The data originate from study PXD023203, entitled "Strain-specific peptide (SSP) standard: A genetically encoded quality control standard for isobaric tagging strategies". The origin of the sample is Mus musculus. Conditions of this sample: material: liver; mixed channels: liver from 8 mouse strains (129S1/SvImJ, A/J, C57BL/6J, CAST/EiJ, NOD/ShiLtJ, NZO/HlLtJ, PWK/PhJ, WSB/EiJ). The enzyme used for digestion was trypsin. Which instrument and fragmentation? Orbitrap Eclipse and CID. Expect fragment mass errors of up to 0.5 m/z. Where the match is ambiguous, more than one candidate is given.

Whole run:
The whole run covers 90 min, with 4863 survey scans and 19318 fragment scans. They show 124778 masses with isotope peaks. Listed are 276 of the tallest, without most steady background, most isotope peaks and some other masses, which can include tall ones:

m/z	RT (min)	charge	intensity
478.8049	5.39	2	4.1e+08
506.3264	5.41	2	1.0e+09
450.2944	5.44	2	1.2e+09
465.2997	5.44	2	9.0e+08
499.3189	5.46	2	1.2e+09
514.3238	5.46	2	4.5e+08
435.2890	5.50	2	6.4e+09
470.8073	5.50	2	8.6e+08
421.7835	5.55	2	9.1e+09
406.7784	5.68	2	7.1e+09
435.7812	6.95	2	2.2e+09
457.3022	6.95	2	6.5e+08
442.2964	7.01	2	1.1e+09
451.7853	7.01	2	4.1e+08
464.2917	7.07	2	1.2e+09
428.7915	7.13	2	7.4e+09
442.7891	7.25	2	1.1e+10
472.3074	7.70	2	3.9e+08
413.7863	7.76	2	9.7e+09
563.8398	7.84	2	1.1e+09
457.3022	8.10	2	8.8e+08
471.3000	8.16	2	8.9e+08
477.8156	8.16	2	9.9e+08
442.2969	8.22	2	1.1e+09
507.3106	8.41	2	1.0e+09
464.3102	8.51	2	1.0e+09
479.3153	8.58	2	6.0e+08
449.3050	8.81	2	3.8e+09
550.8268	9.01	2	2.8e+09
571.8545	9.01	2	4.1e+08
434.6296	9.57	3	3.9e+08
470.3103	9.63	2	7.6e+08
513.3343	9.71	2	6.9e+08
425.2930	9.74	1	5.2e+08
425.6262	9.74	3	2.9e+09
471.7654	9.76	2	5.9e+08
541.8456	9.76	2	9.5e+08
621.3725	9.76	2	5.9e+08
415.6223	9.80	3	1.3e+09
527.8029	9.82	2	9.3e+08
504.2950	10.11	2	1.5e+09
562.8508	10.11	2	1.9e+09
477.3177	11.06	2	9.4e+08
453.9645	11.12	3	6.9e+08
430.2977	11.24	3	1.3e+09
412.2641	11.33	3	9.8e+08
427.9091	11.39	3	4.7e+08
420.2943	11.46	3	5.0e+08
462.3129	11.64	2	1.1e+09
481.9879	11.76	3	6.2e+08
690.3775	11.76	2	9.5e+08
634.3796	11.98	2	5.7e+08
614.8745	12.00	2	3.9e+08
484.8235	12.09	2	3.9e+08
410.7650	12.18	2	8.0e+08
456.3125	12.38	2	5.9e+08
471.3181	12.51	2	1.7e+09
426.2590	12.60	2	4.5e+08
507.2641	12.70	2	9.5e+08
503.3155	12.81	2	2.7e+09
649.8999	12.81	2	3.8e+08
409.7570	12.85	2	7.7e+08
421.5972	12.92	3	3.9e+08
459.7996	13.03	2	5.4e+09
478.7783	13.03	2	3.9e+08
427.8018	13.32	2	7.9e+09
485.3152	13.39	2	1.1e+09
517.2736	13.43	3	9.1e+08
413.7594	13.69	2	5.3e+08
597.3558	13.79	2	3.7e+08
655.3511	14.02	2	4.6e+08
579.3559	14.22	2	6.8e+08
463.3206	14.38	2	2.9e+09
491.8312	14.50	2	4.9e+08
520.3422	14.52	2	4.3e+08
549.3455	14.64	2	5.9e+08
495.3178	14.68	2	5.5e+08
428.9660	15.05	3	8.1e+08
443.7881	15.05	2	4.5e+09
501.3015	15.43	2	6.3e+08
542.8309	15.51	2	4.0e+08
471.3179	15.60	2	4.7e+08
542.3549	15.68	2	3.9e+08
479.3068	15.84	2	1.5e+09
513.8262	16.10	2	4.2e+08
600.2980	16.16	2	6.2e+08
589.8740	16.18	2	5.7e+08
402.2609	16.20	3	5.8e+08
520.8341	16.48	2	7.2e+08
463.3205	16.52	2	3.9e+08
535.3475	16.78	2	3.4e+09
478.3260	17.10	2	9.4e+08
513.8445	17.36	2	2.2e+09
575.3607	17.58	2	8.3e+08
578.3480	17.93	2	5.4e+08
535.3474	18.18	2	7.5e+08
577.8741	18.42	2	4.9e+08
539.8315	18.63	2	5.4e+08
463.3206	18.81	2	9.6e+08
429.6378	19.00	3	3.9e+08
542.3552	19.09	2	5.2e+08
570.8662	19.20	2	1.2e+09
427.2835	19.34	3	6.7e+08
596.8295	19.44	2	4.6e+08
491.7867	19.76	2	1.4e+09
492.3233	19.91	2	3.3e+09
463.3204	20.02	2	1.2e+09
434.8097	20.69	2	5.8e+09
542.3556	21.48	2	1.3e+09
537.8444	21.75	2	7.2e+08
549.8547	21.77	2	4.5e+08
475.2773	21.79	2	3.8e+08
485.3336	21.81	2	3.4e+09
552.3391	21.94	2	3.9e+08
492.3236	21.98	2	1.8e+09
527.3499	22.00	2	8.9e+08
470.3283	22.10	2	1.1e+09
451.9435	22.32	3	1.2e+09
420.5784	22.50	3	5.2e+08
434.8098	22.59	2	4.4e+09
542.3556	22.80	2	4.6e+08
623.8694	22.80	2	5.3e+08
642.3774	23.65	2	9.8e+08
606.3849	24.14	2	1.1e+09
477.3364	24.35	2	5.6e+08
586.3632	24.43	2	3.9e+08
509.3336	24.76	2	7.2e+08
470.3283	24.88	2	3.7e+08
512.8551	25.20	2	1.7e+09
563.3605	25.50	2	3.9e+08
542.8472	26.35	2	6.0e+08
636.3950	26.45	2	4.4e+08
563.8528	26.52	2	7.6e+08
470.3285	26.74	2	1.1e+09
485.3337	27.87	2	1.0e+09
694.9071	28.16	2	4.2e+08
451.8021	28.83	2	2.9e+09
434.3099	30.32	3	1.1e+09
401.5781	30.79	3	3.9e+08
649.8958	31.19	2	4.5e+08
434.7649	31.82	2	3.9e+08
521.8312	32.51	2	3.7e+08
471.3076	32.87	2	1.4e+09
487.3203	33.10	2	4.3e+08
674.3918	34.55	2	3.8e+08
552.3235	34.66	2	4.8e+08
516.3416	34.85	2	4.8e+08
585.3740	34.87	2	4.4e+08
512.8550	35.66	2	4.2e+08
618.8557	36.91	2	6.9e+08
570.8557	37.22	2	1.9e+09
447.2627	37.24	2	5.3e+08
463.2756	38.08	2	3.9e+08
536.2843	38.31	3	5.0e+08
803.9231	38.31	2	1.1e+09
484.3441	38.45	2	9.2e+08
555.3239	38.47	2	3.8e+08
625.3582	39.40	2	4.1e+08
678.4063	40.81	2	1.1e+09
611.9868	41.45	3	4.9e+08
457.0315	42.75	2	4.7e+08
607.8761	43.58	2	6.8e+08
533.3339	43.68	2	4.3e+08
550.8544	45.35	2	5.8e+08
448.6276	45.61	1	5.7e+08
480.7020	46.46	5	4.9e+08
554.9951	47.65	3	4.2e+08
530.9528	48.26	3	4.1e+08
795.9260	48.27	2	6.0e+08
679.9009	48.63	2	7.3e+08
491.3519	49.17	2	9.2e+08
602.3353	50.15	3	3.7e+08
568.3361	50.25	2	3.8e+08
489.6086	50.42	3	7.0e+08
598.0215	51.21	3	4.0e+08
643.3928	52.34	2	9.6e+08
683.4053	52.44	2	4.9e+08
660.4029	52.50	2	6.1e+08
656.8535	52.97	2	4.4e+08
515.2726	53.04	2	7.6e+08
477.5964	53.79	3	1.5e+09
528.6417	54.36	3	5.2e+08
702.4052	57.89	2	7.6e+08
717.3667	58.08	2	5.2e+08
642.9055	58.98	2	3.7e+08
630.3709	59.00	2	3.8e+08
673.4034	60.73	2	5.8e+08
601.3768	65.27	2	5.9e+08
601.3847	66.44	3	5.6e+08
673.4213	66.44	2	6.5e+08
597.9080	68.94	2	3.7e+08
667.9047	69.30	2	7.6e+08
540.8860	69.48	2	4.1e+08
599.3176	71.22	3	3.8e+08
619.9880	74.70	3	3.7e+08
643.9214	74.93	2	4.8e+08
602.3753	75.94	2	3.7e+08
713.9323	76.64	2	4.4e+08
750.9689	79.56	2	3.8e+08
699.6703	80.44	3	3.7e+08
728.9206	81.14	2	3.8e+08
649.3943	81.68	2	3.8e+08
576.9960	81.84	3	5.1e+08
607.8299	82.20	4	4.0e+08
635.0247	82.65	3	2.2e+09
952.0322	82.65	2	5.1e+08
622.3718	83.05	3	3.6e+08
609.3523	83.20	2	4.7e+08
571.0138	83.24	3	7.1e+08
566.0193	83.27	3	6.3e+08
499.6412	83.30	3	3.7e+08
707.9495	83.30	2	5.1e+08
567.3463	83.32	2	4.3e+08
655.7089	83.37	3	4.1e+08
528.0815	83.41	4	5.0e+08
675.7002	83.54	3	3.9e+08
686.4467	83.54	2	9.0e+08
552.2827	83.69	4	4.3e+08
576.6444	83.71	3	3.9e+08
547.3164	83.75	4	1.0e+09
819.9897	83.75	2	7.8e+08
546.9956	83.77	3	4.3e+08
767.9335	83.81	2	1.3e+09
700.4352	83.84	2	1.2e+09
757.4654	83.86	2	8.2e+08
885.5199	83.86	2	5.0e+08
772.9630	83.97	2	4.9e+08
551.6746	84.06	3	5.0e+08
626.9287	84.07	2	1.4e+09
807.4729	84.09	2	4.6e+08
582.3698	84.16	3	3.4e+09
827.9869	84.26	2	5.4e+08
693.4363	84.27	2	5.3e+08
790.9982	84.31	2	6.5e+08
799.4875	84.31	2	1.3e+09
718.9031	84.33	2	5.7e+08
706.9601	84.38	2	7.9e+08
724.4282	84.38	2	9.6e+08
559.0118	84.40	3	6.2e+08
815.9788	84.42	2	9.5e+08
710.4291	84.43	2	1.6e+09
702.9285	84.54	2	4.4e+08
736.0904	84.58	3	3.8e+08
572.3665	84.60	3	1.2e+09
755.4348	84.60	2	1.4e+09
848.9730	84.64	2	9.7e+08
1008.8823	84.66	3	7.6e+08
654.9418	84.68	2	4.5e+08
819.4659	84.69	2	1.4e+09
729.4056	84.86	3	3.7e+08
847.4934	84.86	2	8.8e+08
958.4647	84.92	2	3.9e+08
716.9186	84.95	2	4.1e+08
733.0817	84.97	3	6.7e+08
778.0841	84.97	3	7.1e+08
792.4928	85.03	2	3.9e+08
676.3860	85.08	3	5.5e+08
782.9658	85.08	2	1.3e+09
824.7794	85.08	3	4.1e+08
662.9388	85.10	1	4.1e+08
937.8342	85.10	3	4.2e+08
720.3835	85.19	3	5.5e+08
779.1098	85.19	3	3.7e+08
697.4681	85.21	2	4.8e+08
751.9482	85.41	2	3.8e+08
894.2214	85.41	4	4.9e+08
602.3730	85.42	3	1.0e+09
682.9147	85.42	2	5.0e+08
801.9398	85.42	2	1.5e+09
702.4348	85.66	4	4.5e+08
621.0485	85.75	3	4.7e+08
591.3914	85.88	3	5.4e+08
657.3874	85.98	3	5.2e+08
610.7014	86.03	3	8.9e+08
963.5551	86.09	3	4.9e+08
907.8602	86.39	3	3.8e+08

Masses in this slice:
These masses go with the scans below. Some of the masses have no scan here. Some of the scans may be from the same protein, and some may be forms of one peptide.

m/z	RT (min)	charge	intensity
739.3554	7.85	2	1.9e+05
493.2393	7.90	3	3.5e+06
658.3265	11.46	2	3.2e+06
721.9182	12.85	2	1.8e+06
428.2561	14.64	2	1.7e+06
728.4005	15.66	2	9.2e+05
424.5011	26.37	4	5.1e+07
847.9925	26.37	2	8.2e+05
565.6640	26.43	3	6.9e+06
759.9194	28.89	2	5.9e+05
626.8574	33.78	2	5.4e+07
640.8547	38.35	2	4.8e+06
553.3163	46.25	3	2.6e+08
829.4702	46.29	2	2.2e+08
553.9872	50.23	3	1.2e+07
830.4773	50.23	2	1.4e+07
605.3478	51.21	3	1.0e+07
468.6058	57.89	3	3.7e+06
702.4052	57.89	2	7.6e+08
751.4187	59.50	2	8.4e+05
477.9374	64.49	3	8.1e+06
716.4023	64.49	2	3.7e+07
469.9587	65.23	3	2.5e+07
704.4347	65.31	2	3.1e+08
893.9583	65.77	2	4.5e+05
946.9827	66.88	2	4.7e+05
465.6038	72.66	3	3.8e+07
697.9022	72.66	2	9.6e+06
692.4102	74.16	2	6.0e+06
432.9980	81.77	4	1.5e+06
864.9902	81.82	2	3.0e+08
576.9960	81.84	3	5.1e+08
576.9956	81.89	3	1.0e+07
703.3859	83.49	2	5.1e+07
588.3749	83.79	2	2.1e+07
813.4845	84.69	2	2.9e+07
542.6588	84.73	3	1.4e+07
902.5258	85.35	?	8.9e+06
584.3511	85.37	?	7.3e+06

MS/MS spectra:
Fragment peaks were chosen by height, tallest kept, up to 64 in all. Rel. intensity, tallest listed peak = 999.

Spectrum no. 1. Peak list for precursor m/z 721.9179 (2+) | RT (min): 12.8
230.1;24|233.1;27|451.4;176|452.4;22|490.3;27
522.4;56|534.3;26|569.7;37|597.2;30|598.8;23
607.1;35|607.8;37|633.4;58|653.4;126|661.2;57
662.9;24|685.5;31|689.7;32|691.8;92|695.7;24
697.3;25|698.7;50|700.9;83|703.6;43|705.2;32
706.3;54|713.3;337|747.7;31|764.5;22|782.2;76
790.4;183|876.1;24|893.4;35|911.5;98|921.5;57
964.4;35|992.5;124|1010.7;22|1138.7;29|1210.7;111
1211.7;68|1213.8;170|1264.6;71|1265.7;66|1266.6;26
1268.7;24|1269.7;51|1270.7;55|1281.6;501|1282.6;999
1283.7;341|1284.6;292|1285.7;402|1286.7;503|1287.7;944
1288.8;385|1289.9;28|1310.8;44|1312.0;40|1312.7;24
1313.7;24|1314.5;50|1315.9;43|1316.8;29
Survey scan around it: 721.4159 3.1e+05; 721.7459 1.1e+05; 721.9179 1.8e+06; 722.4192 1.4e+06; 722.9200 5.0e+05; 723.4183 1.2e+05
Suggested sequence: (+304.21)-AREEMAK(+304.21) [90%]
Protein: Flavin-containing monooxygenase 5 (Fmo5, P97872)
Peak assignments: 451.4 is y1+; 452.4 is y1+ isotope; 522.4 is y2+; 534.3 is y6++; 633.4 is a3+; 653.4 is y3+; 713.3 is precursor-H2O++; 790.4 is b4+; 911.5 is y5+; 921.5 is b5+; 992.5 is b6+

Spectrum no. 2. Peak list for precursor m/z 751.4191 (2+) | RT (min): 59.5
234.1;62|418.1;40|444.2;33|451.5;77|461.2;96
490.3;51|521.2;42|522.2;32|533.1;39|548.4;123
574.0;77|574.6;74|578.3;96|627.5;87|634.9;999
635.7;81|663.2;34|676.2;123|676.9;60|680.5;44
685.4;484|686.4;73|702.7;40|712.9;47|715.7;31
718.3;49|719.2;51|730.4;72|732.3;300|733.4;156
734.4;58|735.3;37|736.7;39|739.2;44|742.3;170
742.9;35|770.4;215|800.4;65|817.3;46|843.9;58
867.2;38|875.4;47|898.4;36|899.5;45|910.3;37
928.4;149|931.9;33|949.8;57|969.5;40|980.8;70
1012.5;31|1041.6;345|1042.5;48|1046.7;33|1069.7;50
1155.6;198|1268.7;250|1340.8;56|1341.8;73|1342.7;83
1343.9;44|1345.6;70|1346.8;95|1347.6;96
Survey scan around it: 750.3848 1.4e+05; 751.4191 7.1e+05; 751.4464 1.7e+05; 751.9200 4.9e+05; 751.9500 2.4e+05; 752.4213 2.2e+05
Suggested sequence: (+304.21)-GQNQPVLNITN [99%]
Protein: Carbamoyl-phosphate synthase [ammonia], mitochondrial (Cps1, Q8C196)
Peak assignments: 234.1 is y2+; 444.2 is y4-NH3+; 461.2 is y4+; 490.3 is b2+; 732.3 is b4+; 733.4 is b4+ isotope; 742.3 is precursor-H2O++; 770.4 is y7+; 898.4 is y8+; 910.3 is b6-H2O+; 928.4 is b6+; 1012.5 is y9+; 1041.6 is b7+; 1042.5 is b7+ isotope; 1155.6 is b8+; 1268.7 is b9+; 1341.8 is a10+

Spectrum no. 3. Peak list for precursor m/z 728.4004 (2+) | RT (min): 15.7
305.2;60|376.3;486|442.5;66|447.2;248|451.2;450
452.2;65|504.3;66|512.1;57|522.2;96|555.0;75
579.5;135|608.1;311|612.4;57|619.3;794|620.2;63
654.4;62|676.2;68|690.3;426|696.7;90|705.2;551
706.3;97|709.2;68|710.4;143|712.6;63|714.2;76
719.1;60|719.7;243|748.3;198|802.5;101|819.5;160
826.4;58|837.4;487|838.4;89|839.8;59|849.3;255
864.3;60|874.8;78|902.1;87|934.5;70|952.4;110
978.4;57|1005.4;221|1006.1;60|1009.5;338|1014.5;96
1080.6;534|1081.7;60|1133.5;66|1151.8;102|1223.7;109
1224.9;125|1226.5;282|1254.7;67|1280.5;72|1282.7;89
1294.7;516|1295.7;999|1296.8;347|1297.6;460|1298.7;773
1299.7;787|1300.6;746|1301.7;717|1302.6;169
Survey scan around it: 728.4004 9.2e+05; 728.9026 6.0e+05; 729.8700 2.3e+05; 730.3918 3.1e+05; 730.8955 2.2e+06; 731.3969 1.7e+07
Suggested sequence: (+304.21)-AAGDET(+27.99)GAK(+304.21) [90%]
Protein: Small ribosomal subunit protein eS1 (Rps3a, P97351)
Peak assignments: 376.3 is b1+; 447.2 is b2+; 451.2 is y1+; 452.2 is y1+ isotope; 579.5 is y3+; 619.3 is b4+; 620.2 is b4+ isotope; 748.3 is b5+; 819.5 is y5-H2O+; 837.4 is y5+; 838.4 is y5+ isotope; 952.4 is y6+; 1005.4 is b8+; 1009.5 is y7+; 1080.6 is y8+; 1081.7 is y8+ isotope

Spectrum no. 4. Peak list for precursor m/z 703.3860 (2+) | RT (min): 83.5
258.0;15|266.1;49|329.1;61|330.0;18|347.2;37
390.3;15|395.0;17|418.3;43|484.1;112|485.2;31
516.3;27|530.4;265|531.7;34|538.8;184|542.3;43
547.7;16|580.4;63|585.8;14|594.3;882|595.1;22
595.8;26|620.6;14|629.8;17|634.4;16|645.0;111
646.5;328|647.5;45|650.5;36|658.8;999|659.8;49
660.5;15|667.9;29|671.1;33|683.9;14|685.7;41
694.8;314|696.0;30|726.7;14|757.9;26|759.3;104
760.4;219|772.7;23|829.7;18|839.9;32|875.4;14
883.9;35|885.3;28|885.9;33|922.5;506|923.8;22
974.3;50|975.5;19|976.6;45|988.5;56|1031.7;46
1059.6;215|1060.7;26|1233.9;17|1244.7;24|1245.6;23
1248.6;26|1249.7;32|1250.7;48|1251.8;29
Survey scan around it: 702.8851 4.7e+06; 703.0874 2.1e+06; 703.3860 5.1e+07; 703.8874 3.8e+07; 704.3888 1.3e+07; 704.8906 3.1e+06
Suggested sequence: (+304.21)-ILDIYHQEA [99%]
Protein: Carbamoyl-phosphate synthase [ammonia], mitochondrial (Cps1, Q8C196)
Peak assignments: 329.1 is y3-H2O+; 347.2 is y3+; 418.3 is b1+; 484.1 is y4+; 485.2 is y4+ isotope; 530.4 is b6++; 594.3 is b7++; 646.5 is b3+; 658.8 is b8++; 694.8 is precursor-H2O++; 759.3 is b4+; 760.4 is y6+; 922.5 is b5+; 988.5 is y8+; 1031.7 is a6+; 1059.6 is b6+; 1060.7 is b6+ isotope

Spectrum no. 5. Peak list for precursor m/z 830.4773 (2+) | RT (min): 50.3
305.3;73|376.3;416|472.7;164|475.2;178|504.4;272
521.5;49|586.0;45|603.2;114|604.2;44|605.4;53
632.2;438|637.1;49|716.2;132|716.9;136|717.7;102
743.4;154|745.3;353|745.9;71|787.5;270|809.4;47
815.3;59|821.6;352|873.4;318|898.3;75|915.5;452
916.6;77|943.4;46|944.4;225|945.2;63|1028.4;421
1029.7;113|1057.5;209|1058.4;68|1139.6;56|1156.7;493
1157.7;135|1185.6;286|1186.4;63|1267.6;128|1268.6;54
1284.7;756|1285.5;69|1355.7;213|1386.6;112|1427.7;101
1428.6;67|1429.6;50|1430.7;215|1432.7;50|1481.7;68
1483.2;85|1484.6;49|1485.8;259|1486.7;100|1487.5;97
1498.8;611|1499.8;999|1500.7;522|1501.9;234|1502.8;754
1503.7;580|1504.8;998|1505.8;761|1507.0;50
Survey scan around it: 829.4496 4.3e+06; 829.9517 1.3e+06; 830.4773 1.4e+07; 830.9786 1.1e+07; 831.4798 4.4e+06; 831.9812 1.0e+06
Suggested sequence: (+304.21)-AQQIQALQSNVR [99%]
Protein: Fibrinogen alpha chain (Fga, E9PV24)
Peak assignments: 376.3 is b1+; 475.2 is y4+; 504.4 is b2+; 603.2 is y5+; 632.2 is b3+; 716.2 is y6+; 745.3 is b4+; 787.5 is y7+; 821.6 is precursor-H2O++; 873.4 is b5+; 898.3 is y8-NH3+; 915.5 is y8+; 916.6 is y8+ isotope; 944.4 is b6+; 1028.4 is y9+; 1057.5 is b7+; 1058.4 is b7+ isotope; 1139.6 is y10-NH3+; 1156.7 is y10+; 1157.7 is y10+ isotope; 1185.6 is b8+; 1186.4 is b8+ isotope; 1267.6 is y11-NH3+; 1268.6 is y11-NH3+ isotope; 1284.7 is y11+; 1285.5 is y11+ isotope; 1386.6 is b10+; 1485.8 is b11+; 1486.7 is b11+ isotope

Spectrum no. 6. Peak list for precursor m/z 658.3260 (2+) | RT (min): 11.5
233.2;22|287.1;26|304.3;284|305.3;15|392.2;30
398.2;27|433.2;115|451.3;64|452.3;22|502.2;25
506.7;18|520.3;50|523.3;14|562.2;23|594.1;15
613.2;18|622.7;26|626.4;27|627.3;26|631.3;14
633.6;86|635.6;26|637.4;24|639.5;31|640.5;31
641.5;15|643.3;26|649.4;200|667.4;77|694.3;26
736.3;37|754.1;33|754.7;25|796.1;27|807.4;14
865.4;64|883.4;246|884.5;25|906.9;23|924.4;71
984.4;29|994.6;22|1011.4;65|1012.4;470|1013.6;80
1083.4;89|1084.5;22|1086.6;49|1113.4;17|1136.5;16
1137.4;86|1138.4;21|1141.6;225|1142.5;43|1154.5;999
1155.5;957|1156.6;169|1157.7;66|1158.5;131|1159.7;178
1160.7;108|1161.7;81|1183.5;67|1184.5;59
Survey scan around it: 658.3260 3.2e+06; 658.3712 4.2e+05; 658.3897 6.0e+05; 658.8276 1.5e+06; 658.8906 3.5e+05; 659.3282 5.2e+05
Suggested sequence: (+304.21)-SQFSEEER [99%]
Protein: N-fatty-acyl-amino acid synthase/hydrolase PM20D1 (Pm20d1, Q8C165)
Peak assignments: 287.1 is y2-NH3+; 304.3 is y2+; 392.2 is b1+; 433.2 is y3+; 502.2 is b2-H2O+; 520.3 is b2+; 562.2 is y4+; 631.3 is y5-H2O+; 639.5 is a3+; 667.4 is b3+; 736.3 is b4-H2O+; 865.4 is b5-H2O+; 883.4 is b5+; 884.5 is b5+ isotope; 924.4 is y7+; 994.6 is b6-H2O+; 1012.4 is b6+; 1013.6 is b6+ isotope; 1141.6 is b7+; 1142.5 is b7+ isotope

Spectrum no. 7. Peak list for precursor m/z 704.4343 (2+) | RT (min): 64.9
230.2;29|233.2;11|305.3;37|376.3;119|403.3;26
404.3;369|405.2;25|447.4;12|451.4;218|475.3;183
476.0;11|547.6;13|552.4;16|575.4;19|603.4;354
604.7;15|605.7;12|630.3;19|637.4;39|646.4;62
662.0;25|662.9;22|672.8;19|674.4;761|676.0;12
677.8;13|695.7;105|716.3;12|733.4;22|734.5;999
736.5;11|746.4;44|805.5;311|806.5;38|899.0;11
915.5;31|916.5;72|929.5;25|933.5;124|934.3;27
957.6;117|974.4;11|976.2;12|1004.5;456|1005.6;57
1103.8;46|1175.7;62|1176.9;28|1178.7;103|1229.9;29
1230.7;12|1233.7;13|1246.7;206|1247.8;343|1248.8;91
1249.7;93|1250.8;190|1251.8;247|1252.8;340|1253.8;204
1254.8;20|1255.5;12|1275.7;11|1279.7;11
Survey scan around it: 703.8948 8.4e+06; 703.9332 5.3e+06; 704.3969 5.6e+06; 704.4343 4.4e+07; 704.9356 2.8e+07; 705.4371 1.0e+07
Suggested sequence: (+304.21)-VAQAPWK(+304.21) [99%]
Protein: Carbamoyl-phosphate synthase [ammonia], mitochondrial (Cps1, Q8C196)
Peak assignments: 376.3 is a1+; 403.3 is y4++; 404.3 is b1+; 405.2 is b1+ isotope; 451.4 is y1+; 475.3 is b2+; 575.4 is a3+; 603.4 is b3+; 637.4 is y2+; 646.4 is a4+; 674.4 is b4+; 695.7 is precursor-H2O++; 734.5 is y3+; 805.5 is y4+; 806.5 is y4+ isotope; 915.5 is y5-H2O+; 916.5 is y5-NH3+; 929.5 is a6+; 933.5 is y5+; 934.3 is y5+ isotope; 957.6 is b6+; 1004.5 is y6+; 1005.6 is y6+ isotope

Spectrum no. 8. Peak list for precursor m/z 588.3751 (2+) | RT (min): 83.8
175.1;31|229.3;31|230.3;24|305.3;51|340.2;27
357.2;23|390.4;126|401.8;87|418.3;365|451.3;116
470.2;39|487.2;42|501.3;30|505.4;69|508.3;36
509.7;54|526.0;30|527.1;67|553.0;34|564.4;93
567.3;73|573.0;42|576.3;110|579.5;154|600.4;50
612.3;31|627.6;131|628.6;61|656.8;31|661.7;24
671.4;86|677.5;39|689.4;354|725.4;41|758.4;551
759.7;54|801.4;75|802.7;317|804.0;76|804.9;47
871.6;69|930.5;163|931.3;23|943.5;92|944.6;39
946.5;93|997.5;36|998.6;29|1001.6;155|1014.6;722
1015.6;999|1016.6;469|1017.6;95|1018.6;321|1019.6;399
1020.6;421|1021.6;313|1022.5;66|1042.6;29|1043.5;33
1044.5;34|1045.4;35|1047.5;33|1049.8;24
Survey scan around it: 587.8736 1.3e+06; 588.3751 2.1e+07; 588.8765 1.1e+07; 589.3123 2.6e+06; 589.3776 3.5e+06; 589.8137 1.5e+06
Suggested sequence: (+304.21)-ISALLQAR [99%]
Protein: N-fatty-acyl-amino acid synthase/hydrolase PM20D1 (Pm20d1, Q8C165)
Peak assignments: 175.1 is y1+; 357.2 is y3-NH3+; 390.4 is a1+; 418.3 is b1+; 470.2 is y4-NH3+; 505.4 is b2+; 576.3 is b3+; 579.5 is precursor-H2O++; 600.4 is y5+; 671.4 is y6+; 689.4 is b4+; 758.4 is y7+; 802.7 is b5+; 930.5 is b6+; 1001.6 is b7+

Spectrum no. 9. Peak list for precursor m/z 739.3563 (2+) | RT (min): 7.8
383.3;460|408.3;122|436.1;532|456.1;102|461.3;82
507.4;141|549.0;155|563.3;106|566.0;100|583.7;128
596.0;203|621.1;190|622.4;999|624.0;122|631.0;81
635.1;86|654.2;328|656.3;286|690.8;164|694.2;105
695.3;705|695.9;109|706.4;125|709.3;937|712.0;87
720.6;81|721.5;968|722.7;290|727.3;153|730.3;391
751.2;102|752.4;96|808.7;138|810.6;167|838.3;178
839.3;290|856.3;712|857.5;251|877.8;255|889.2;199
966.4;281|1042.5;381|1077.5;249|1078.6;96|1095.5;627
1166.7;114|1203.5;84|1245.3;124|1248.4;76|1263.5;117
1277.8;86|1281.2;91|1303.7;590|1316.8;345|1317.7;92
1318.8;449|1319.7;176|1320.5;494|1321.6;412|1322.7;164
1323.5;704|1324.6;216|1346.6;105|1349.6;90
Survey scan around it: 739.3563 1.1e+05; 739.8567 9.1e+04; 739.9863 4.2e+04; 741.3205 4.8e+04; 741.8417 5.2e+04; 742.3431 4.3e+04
Suggested sequence: (+304.21)-MADEAGSEAHR [99%]
Protein: Fibrinogen alpha chain (Fga, E9PV24)
Peak assignments: 383.3 is y3+; 408.3 is a1+; 436.1 is b1+; 507.4 is b2+; 622.4 is b3+; 656.3 is y6+; 727.3 is y7+; 730.3 is precursor-H2O++; 751.2 is b4+; 838.3 is y8-H2O+; 839.3 is y8-NH3+; 856.3 is y8+; 857.5 is y8+ isotope; 966.4 is b7+; 1042.5 is y10+; 1077.5 is b8-H2O+; 1078.6 is b8-H2O+ isotope; 1095.5 is b8+; 1166.7 is b9+; 1303.7 is b10+

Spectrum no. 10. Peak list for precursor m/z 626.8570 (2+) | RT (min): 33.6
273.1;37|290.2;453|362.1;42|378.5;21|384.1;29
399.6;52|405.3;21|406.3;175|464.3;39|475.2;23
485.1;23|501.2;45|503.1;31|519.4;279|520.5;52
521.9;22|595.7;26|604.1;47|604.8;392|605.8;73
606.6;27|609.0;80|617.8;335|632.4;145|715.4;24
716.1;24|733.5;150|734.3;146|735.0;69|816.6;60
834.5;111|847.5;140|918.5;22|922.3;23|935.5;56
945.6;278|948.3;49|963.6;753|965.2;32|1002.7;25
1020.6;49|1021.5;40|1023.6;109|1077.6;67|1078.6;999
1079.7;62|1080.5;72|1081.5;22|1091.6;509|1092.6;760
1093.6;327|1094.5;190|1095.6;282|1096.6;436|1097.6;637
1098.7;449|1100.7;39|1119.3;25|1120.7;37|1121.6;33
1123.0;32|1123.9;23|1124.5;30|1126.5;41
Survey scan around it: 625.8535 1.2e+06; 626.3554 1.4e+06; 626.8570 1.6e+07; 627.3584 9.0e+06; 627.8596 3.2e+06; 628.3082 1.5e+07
Suggested sequence: (+304.21)-TILTTEDR [99%]
Protein: Flavin-containing monooxygenase 5 (Fmo5, P97872)
Peak assignments: 273.1 is y2-NH3+; 290.2 is y2+; 406.3 is b1+; 503.1 is y4-NH3+; 519.4 is b2+; 520.5 is b2+ isotope; 617.8 is precursor-H2O++; 632.4 is b3+; 733.5 is b4+; 816.6 is b5-H2O+; 834.5 is b5+; 847.5 is y7+; 945.6 is b6-H2O+; 963.6 is b6+; 1078.6 is b7+; 1079.7 is b7+ isotope

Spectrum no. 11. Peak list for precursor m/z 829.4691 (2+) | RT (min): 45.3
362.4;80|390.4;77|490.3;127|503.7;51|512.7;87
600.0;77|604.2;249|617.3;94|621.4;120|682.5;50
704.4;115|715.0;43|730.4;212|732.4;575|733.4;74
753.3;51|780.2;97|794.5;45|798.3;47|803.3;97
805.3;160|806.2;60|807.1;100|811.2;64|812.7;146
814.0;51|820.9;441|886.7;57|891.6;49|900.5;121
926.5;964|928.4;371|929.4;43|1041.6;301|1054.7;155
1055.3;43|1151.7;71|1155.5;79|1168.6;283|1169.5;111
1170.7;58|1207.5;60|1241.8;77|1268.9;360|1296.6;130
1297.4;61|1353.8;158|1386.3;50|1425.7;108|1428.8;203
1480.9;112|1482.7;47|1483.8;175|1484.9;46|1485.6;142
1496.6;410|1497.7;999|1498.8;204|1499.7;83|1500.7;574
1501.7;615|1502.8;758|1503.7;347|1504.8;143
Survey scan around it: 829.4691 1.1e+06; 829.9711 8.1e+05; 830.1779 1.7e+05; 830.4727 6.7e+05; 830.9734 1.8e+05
Compared with scan 2, the neutral mass is about 156.10 Da heavier. Recurring here: scan 2's b2+, b4+, b6+, b7+, b8+ and b9+. Shifted by that mass: scan 2's y2+ to 390.4 (y3+ here), y4+ to 617.3 (y5+ here), y7+ to 926.5 (y8+ here), y8+ to 1054.7 (y9+ here), y9+ to 1168.6 (y10+ here).
Suggested sequence: (+304.21)-GQNQPVLNITNR [99%]
Protein: Carbamoyl-phosphate synthase [ammonia], mitochondrial (Cps1, Q8C196)
Peak assignments: 362.4 is b1+; 390.4 is y3+; 490.3 is b2+; 604.2 is b3+; 617.3 is y5+; 704.4 is a4+; 730.4 is y6+; 732.4 is b4+; 733.4 is b4+ isotope; 900.5 is a6+; 926.5 is y8+; 928.4 is b6+; 929.4 is b6+ isotope; 1041.6 is b7+; 1054.7 is y9+; 1151.7 is y10-NH3+; 1155.5 is b8+; 1168.6 is y10+; 1169.5 is y10+ isotope; 1268.9 is b9+; 1296.6 is y11+; 1297.4 is y11+ isotope; 1483.8 is b11+; 1484.9 is b11+ isotope

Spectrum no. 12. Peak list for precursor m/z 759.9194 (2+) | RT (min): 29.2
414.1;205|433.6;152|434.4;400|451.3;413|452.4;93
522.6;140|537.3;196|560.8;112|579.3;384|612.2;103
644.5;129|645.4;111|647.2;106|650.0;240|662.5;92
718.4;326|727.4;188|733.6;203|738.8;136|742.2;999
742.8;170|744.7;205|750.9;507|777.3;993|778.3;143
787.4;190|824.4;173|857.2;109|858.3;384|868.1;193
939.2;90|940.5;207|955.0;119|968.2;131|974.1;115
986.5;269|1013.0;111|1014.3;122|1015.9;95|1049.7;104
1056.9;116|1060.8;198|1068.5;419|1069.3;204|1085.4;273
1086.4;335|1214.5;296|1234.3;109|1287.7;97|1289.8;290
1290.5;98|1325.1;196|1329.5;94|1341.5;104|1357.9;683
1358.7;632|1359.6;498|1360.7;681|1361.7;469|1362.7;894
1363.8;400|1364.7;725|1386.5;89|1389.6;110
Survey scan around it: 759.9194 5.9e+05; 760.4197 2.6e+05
Suggested sequence: (+304.21)-EVEDYQK(+304.21) [99%]
Protein: Small ribosomal subunit protein mS35 (Mrps35, Q8BJZ4)
Peak assignments: 434.4 is b1+; 451.3 is y1+; 452.4 is y1+ isotope; 579.3 is y2+; 662.5 is b3+; 742.2 is y3+; 750.9 is precursor-H2O++; 777.3 is b4+; 778.3 is b4+ isotope; 857.2 is y4+; 940.5 is b5+; 986.5 is y5+; 1068.5 is b6+; 1085.4 is y6+

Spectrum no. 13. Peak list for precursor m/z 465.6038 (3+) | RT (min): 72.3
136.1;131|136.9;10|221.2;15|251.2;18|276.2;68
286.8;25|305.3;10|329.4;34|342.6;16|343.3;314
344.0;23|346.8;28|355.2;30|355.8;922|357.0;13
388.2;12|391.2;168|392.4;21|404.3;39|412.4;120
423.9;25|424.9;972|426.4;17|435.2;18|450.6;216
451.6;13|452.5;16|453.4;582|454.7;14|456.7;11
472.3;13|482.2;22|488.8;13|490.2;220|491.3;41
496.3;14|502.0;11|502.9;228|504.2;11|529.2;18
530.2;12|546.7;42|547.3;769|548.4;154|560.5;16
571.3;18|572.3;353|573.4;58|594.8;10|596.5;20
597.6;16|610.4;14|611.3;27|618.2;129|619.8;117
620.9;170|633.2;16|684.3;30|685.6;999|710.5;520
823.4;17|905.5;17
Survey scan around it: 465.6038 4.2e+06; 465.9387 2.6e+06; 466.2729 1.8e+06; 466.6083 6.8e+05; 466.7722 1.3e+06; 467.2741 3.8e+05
Suggested sequence: (+304.21)-VPAIYGVDTR [99%]
Protein: Carbamoyl-phosphate synthase [ammonia], mitochondrial (Cps1, Q8C196)
Peak assignments: 136.1 is imm(Y); 276.2 is y2+; 343.3 is b4++; 346.8 is y6-H2O++; 355.8 is y6++; 391.2 is y3+; 404.3 is b1+; 412.4 is y7++; 424.9 is b5++; 453.4 is b6++; 490.2 is y4+; 491.3 is y4+ isotope; 502.9 is b7++; 547.3 is y5+; 548.4 is y5+ isotope; 572.3 is b3+; 573.4 is b3+ isotope; 611.3 is b9++; 685.6 is b4+; 710.5 is y6+

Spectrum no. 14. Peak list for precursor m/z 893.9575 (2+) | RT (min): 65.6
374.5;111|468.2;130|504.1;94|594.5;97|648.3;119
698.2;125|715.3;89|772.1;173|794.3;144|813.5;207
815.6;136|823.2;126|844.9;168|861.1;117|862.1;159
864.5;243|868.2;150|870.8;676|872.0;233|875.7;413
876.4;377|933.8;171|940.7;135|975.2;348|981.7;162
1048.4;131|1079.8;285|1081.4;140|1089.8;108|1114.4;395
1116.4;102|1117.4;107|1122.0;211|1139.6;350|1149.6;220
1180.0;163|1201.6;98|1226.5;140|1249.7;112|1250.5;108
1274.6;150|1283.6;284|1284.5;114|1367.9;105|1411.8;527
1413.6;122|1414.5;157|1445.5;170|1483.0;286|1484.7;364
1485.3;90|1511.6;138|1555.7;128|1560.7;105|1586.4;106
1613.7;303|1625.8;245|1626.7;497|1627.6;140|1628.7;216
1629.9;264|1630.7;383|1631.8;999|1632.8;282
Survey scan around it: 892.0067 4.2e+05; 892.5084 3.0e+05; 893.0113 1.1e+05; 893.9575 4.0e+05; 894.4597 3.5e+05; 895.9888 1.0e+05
Suggested sequence: (+304.21)-AGAGSATLS(+27.99)MAYAGAR [80%] / (+304.21)-AGAGSAT(+27.99)LSMAYAGAR [10%]
The fragments leave the site open.
Protein: Malate dehydrogenase, mitochondrial (Mdh2, P08249)
Peak assignments under the best match: 504.1 is b3+; 648.3 is b5+; 1048.4 is b9+; 1139.6 is y11+; 1226.5 is y12+; 1283.6 is y13+; 1284.5 is y13+ isotope; 1411.8 is y15+; 1413.6 is b12+; 1484.7 is b13+

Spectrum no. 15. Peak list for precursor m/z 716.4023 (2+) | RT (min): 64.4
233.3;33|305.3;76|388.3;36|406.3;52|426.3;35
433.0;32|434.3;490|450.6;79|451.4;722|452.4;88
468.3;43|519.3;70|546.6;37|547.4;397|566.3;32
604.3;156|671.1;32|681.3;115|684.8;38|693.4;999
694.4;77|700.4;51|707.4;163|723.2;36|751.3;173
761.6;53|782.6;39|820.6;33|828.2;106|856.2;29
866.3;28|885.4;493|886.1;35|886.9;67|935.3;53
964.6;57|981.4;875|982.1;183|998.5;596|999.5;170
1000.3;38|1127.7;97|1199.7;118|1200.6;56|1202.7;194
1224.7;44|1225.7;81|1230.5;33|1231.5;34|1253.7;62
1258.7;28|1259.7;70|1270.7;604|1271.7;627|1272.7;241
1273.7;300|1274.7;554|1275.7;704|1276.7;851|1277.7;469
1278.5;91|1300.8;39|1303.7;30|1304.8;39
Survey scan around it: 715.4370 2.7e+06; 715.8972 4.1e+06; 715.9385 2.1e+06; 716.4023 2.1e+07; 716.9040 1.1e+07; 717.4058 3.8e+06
Suggested sequence: (+304.21)-EIGFS(+27.99)DK(+304.21) [90%]
Protein: Carbamoyl-phosphate synthase [ammonia], mitochondrial (Cps1, Q8C196)
Peak assignments: 434.3 is b1+; 451.4 is y1+; 452.4 is y1+ isotope; 519.3 is a2+; 547.4 is b2+; 566.3 is y2+; 604.3 is b3+; 681.3 is y3+; 707.4 is precursor-H2O++; 751.3 is b4+; 828.2 is y4+; 866.3 is b5+; 885.4 is y5+; 981.4 is b6+; 998.5 is y6+; 999.5 is y6+ isotope

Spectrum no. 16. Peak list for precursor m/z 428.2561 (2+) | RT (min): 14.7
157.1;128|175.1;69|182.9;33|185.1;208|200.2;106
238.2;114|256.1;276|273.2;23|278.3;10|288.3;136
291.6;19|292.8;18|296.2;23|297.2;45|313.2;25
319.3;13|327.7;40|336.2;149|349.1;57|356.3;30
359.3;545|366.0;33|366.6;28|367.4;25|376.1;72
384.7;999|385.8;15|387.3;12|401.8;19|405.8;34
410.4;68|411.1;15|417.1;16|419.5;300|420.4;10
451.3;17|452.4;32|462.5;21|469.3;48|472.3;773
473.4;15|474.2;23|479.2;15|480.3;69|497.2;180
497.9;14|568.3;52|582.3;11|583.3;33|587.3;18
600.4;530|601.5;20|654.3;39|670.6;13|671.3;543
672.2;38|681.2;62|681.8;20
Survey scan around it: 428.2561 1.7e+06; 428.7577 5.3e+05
Suggested sequence: (+42.01)-AAAALQLR [45%]
Protein: Small ribosomal subunit protein mS35 (Mrps35, Q8BJZ4), if the peptide is right
Peak assignments: 157.1 is a2+ or y1-H2O+; 175.1 is y1+; 185.1 is b2+; 238.2 is b3-H2O+; 256.1 is b3+; 288.3 is y2+; 336.2 is y6++; 419.5 is precursor-H2O++; 568.3 is b6+; 583.3 is y5-NH3+; 600.4 is y5+; 601.5 is y5+ isotope; 671.3 is y6+; 672.2 is y6+ isotope

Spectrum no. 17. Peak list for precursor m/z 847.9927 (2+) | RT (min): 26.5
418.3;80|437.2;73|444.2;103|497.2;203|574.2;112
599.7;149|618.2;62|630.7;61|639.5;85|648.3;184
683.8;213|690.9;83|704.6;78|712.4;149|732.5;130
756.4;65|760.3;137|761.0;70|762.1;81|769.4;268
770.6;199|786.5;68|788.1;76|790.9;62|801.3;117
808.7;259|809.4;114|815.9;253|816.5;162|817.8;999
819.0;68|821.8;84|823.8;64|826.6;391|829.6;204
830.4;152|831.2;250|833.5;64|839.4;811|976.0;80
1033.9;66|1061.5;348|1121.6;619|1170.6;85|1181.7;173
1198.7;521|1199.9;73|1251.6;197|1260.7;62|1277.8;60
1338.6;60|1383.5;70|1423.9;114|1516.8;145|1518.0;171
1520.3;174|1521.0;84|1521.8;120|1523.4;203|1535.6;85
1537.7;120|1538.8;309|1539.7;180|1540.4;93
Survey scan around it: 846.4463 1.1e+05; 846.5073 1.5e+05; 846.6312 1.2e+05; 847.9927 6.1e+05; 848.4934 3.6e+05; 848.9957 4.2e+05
Suggested sequence: (+304.21)-LRPLYNHPAGPR [99%]
Protein: Mitochondrial pyruvate carrier 2 (Mpc2, Q9D023)
Peak assignments: 418.3 is b1+; 497.2 is y5+; 574.2 is b2+; 639.5 is y11++ or b8-H2O++; 712.4 is b10++; 756.4 is a4+; 1061.5 is b6+; 1121.6 is y10+; 1181.7 is b7-NH3+; 1198.7 is b7+; 1199.9 is b7+ isotope; 1260.7 is y11-NH3+; 1423.9 is b10+; 1521.0 is b11+

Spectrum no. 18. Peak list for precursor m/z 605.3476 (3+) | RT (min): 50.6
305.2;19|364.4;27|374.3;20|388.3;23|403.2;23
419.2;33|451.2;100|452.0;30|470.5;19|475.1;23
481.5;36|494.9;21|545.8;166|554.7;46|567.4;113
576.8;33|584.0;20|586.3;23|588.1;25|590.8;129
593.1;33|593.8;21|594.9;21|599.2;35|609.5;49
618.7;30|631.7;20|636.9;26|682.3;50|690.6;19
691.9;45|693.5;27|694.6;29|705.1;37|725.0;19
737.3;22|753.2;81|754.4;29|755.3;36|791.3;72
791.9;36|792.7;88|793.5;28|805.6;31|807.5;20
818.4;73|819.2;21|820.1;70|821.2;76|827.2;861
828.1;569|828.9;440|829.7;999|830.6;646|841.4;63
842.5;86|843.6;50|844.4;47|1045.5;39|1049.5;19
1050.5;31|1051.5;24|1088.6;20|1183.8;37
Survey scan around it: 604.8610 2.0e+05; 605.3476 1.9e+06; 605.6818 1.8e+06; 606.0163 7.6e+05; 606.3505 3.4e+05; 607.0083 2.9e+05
Suggested sequence: (+304.21)-TAHIVLEDGTK(+304.21) with a sodium ion in place of a proton (+21.982 Da) (unlocalised) [40%]
Protein: Carbamoyl-phosphate synthase [ammonia], mitochondrial (Cps1, Q8C196), if the peptide is right
Peak assignments: 451.2 is y1+; 494.9 is y6++; 545.8 is b7++; 586.3 is a3+; 609.5 is y3+; 705.1 is y10++

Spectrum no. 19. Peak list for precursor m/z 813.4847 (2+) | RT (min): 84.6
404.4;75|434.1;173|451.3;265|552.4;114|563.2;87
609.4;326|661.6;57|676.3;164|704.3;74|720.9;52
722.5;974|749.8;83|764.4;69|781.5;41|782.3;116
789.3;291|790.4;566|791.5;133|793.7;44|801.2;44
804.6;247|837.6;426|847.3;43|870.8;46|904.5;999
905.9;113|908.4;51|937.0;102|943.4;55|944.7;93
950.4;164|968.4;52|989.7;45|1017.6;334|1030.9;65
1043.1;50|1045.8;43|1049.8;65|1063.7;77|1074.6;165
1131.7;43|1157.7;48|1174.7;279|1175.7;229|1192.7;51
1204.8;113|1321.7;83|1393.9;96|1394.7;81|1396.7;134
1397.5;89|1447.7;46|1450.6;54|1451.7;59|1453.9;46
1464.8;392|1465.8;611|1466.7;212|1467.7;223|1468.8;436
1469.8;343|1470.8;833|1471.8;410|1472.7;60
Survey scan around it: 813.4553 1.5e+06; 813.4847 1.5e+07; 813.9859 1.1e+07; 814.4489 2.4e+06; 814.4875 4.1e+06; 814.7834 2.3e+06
Suggested sequence: (+304.21)-ET(+27.99)LIDLGTK(+304.21) [90%]
Protein: Carbamoyl-phosphate synthase [ammonia], mitochondrial (Cps1, Q8C196)
Peak assignments: 434.1 is b1+; 451.3 is y1+; 552.4 is y2+; 563.2 is b2+; 609.4 is y3+; 676.3 is b3+; 722.5 is y4+; 789.3 is b4+; 804.6 is precursor-H2O++; 837.6 is y5+; 904.5 is b5+; 950.4 is y6+; 989.7 is a6+; 1017.6 is b6+; 1045.8 is y7-H2O+; 1063.7 is y7+; 1074.6 is b7+; 1157.7 is b8-H2O+; 1174.7 is y8-H2O+; 1192.7 is y8+

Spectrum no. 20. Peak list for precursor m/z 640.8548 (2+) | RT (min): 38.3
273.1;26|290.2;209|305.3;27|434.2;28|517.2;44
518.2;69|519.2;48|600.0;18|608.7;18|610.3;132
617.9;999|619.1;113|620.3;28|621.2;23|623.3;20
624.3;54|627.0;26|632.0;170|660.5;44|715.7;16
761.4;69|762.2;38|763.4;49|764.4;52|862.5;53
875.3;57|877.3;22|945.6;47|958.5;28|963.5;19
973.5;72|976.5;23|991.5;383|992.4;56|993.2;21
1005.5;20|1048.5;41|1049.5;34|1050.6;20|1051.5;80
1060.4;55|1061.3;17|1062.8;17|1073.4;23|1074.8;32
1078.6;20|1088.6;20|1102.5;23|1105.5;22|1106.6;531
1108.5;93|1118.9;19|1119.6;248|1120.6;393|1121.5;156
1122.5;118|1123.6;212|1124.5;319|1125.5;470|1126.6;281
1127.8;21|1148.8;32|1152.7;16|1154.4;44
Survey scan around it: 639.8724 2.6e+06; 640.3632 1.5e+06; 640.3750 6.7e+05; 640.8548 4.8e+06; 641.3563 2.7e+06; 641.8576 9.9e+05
Suggested sequence: no peptide assigned

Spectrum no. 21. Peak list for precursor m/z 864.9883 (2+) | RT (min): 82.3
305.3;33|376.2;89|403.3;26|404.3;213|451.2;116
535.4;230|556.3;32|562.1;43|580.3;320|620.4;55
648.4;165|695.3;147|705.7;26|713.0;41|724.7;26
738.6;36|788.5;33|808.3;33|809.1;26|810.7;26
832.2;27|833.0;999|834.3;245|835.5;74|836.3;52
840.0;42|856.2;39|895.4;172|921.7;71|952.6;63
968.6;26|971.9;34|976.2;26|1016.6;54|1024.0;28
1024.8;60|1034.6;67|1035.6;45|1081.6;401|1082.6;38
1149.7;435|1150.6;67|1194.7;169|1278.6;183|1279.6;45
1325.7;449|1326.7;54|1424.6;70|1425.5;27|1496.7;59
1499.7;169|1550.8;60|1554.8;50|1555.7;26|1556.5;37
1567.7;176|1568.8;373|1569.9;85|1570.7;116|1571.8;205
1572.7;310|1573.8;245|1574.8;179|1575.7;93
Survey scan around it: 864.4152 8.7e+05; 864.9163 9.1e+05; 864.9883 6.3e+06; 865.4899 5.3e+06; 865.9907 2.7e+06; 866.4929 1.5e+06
Suggested sequence: (+304.21)-VMIGESIDEK(+304.21) [99%]
Protein: Carbamoyl-phosphate synthase [ammonia], mitochondrial (Cps1, Q8C196)
Peak assignments: 376.2 is a1+; 404.3 is b1+; 451.2 is y1+; 535.4 is b2+; 580.3 is y2+; 620.4 is a3+; 648.4 is b3+; 695.3 is y3+; 808.3 is y4+; 834.3 is b5+; 835.5 is b5+ isotope; 895.4 is y5+; 921.7 is b6+; 1016.6 is b7-H2O+; 1034.6 is b7+; 1035.6 is b7+ isotope; 1081.6 is y7+; 1082.6 is y7+ isotope; 1149.7 is b8+; 1150.6 is b8+ isotope; 1194.7 is y8+; 1278.6 is b9+; 1279.6 is b9+ isotope; 1325.7 is y9+; 1326.7 is y9+ isotope

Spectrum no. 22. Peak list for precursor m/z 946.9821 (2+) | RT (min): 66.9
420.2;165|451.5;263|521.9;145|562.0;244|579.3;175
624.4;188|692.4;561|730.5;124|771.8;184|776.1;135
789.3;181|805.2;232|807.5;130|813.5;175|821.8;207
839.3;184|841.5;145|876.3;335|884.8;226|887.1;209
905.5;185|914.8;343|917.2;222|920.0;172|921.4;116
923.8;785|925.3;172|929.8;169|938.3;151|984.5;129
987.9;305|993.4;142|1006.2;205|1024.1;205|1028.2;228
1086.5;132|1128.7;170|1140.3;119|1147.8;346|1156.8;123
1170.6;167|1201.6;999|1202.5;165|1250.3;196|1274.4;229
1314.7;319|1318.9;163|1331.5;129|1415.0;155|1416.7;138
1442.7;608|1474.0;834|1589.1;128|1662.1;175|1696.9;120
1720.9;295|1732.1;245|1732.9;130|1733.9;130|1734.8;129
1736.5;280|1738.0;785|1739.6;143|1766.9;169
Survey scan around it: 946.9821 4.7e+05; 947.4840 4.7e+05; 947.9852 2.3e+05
Suggested sequence: (+304.21)-DYT(+27.99)EMNDLQK(+304.21) [80%]
Protein: Glutathione peroxidase 1 (Gpx1, P11352), if the peptide is right
Peak assignments: 420.2 is b1+; 451.5 is y1+; 579.3 is y2+; 692.4 is y3+; 807.5 is y4+; 813.5 is a4+; 841.5 is b4+; 921.4 is y5+; 938.3 is precursor-H2O++; 1086.5 is b6+; 1201.6 is b7+; 1202.5 is b7+ isotope; 1314.7 is b8+; 1442.7 is b9+; 1474.0 is y9+

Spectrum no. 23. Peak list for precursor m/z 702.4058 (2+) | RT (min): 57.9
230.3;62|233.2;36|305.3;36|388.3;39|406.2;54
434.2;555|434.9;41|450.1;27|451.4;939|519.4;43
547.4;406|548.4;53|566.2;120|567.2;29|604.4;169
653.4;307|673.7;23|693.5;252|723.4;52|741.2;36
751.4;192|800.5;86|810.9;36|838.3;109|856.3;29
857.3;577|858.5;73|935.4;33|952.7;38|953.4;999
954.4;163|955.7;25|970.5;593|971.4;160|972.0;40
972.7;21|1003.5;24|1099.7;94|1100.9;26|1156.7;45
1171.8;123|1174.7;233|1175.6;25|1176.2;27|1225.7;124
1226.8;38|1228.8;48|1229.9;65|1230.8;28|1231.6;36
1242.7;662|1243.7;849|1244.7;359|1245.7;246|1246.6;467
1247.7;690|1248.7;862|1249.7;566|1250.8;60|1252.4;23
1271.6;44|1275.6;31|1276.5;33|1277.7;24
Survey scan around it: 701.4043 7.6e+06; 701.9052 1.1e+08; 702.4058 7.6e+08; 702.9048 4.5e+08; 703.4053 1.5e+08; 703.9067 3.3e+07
Relative to scan 15, the neutral mass is about 27.99 Da lighter. Recurring here: that scan's b1+, b2+, b3+, b4+, y1+ and y2+. Shifted by that mass: that scan's b5+ to 838.3, b6+ to 953.4, y3+ to 653.4, y4+ to 800.5, y5+ to 857.3.
Suggested sequence: (+304.21)-EIGFSDK(+304.21) [99%]
Protein: Carbamoyl-phosphate synthase [ammonia], mitochondrial (Cps1, Q8C196)
Peak assignments: 406.2 is a1+; 434.2 is b1+; 451.4 is y1+; 519.4 is a2+; 547.4 is b2+; 566.2 is y2+; 567.2 is y2+ isotope; 604.4 is b3+; 653.4 is y3+; 693.5 is precursor-H2O++; 723.4 is a4+; 751.4 is b4+; 800.5 is y4+; 838.3 is b5+; 857.3 is y5+; 858.5 is y5+ isotope; 935.4 is b6-H2O+; 953.4 is b6+; 954.4 is b6+ isotope; 970.5 is y6+; 971.4 is y6+ isotope

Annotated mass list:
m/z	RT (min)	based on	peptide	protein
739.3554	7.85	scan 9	(+304.21)-MADEAGSEAHR	Fga
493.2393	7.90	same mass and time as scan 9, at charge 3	(+304.21)-MADEAGSEAHR	Fga
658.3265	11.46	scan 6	(+304.21)-SQFSEEER	Pm20d1
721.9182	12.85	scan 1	(+304.21)-AREEMAK(+304.21)	Fmo5
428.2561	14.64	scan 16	(+42.01)-AAAALQLR (only a guess)	Mrps35, if the peptide is right
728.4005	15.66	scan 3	(+304.21)-AAGDET(+27.99)GAK(+304.21)	Rps3a
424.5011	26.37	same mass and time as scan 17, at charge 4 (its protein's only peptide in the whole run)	(+304.21)-LRPLYNHPAGPR	Mpc2 (rests on one peptide)
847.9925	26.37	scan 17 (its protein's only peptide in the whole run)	(+304.21)-LRPLYNHPAGPR	Mpc2 (rests on one peptide)
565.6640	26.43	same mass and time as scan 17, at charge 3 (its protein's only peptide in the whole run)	(+304.21)-LRPLYNHPAGPR	Mpc2 (rests on one peptide)
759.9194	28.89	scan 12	(+304.21)-EVEDYQK(+304.21)	Mrps35
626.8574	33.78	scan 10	(+304.21)-TILTTEDR	Fmo5
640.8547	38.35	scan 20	not assigned	-
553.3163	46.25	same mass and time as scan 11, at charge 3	(+304.21)-GQNQPVLNITNR	Cps1
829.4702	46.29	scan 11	(+304.21)-GQNQPVLNITNR	Cps1
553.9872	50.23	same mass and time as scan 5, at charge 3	(+304.21)-AQQIQALQSNVR	Fga
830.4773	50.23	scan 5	(+304.21)-AQQIQALQSNVR	Fga
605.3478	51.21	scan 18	(+304.21)-TAHIVLEDGTK(+304.21) with a sodium ion in place of a proton (+21.982 Da) (unlocalised) (only a guess)	Cps1, if the peptide is right
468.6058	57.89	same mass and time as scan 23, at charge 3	(+304.21)-EIGFSDK(+304.21)	Cps1
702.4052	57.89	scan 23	(+304.21)-EIGFSDK(+304.21)	Cps1
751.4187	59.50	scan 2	(+304.21)-GQNQPVLNITN	Cps1
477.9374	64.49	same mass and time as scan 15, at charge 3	(+304.21)-EIGFS(+27.99)DK(+304.21)	Cps1
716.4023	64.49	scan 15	(+304.21)-EIGFS(+27.99)DK(+304.21)	Cps1
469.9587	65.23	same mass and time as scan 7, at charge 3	(+304.21)-VAQAPWK(+304.21)	Cps1
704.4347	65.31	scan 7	(+304.21)-VAQAPWK(+304.21)	Cps1
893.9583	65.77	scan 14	(+304.21)-AGAGSATLS(+27.99)MAYAGAR (site uncertain)	Mdh2
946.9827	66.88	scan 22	(+304.21)-DYT(+27.99)EMNDLQK(+304.21) (uncertain)	Gpx1, if the peptide is right
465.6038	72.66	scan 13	(+304.21)-VPAIYGVDTR	Cps1
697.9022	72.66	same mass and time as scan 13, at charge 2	(+304.21)-VPAIYGVDTR	Cps1
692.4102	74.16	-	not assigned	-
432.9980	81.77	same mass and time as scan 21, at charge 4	(+304.21)-VMIGESIDEK(+304.21)	Cps1
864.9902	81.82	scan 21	(+304.21)-VMIGESIDEK(+304.21)	Cps1
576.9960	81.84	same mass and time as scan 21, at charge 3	(+304.21)-VMIGESIDEK(+304.21)	Cps1
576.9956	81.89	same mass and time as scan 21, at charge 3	(+304.21)-VMIGESIDEK(+304.21)	Cps1
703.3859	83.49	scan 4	(+304.21)-ILDIYHQEA	Cps1
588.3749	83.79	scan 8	(+304.21)-ISALLQAR	Pm20d1
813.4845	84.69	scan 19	(+304.21)-ET(+27.99)LIDLGTK(+304.21)	Cps1
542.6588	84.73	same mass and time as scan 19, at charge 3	(+304.21)-ET(+27.99)LIDLGTK(+304.21)	Cps1
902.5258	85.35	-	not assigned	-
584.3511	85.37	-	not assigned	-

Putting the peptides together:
- Scans 1 and 10: 2 peptides of Flavin-containing monooxygenase 5 (Fmo5, P97872). These scans cover residues 412-418 and 487-494 of its 533 residues.
- Scans 2, 4, 7, 11, 13, 15, 19, 21 and 23: 8 peptides of Carbamoyl-phosphate synthase [ammonia], mitochondrial (Cps1, Q8C196). These scans cover residues 158-167, 317-328, 604-612, 909-915, 1040-1048, 1101-1107 and 1282-1291 of its 1500 residues. Scan 18 may belong here too.
- Scans 5 and 9: 2 peptides of Fibrinogen alpha chain (Fga, E9PV24). These scans cover residues 150-161 and 525-535 of its 789 residues.
- Scans 6 and 8: 2 peptides of N-fatty-acyl-amino acid synthase/hydrolase PM20D1 (Pm20d1, Q8C165). These scans cover residues 41-48 and 202-209 of its 503 residues.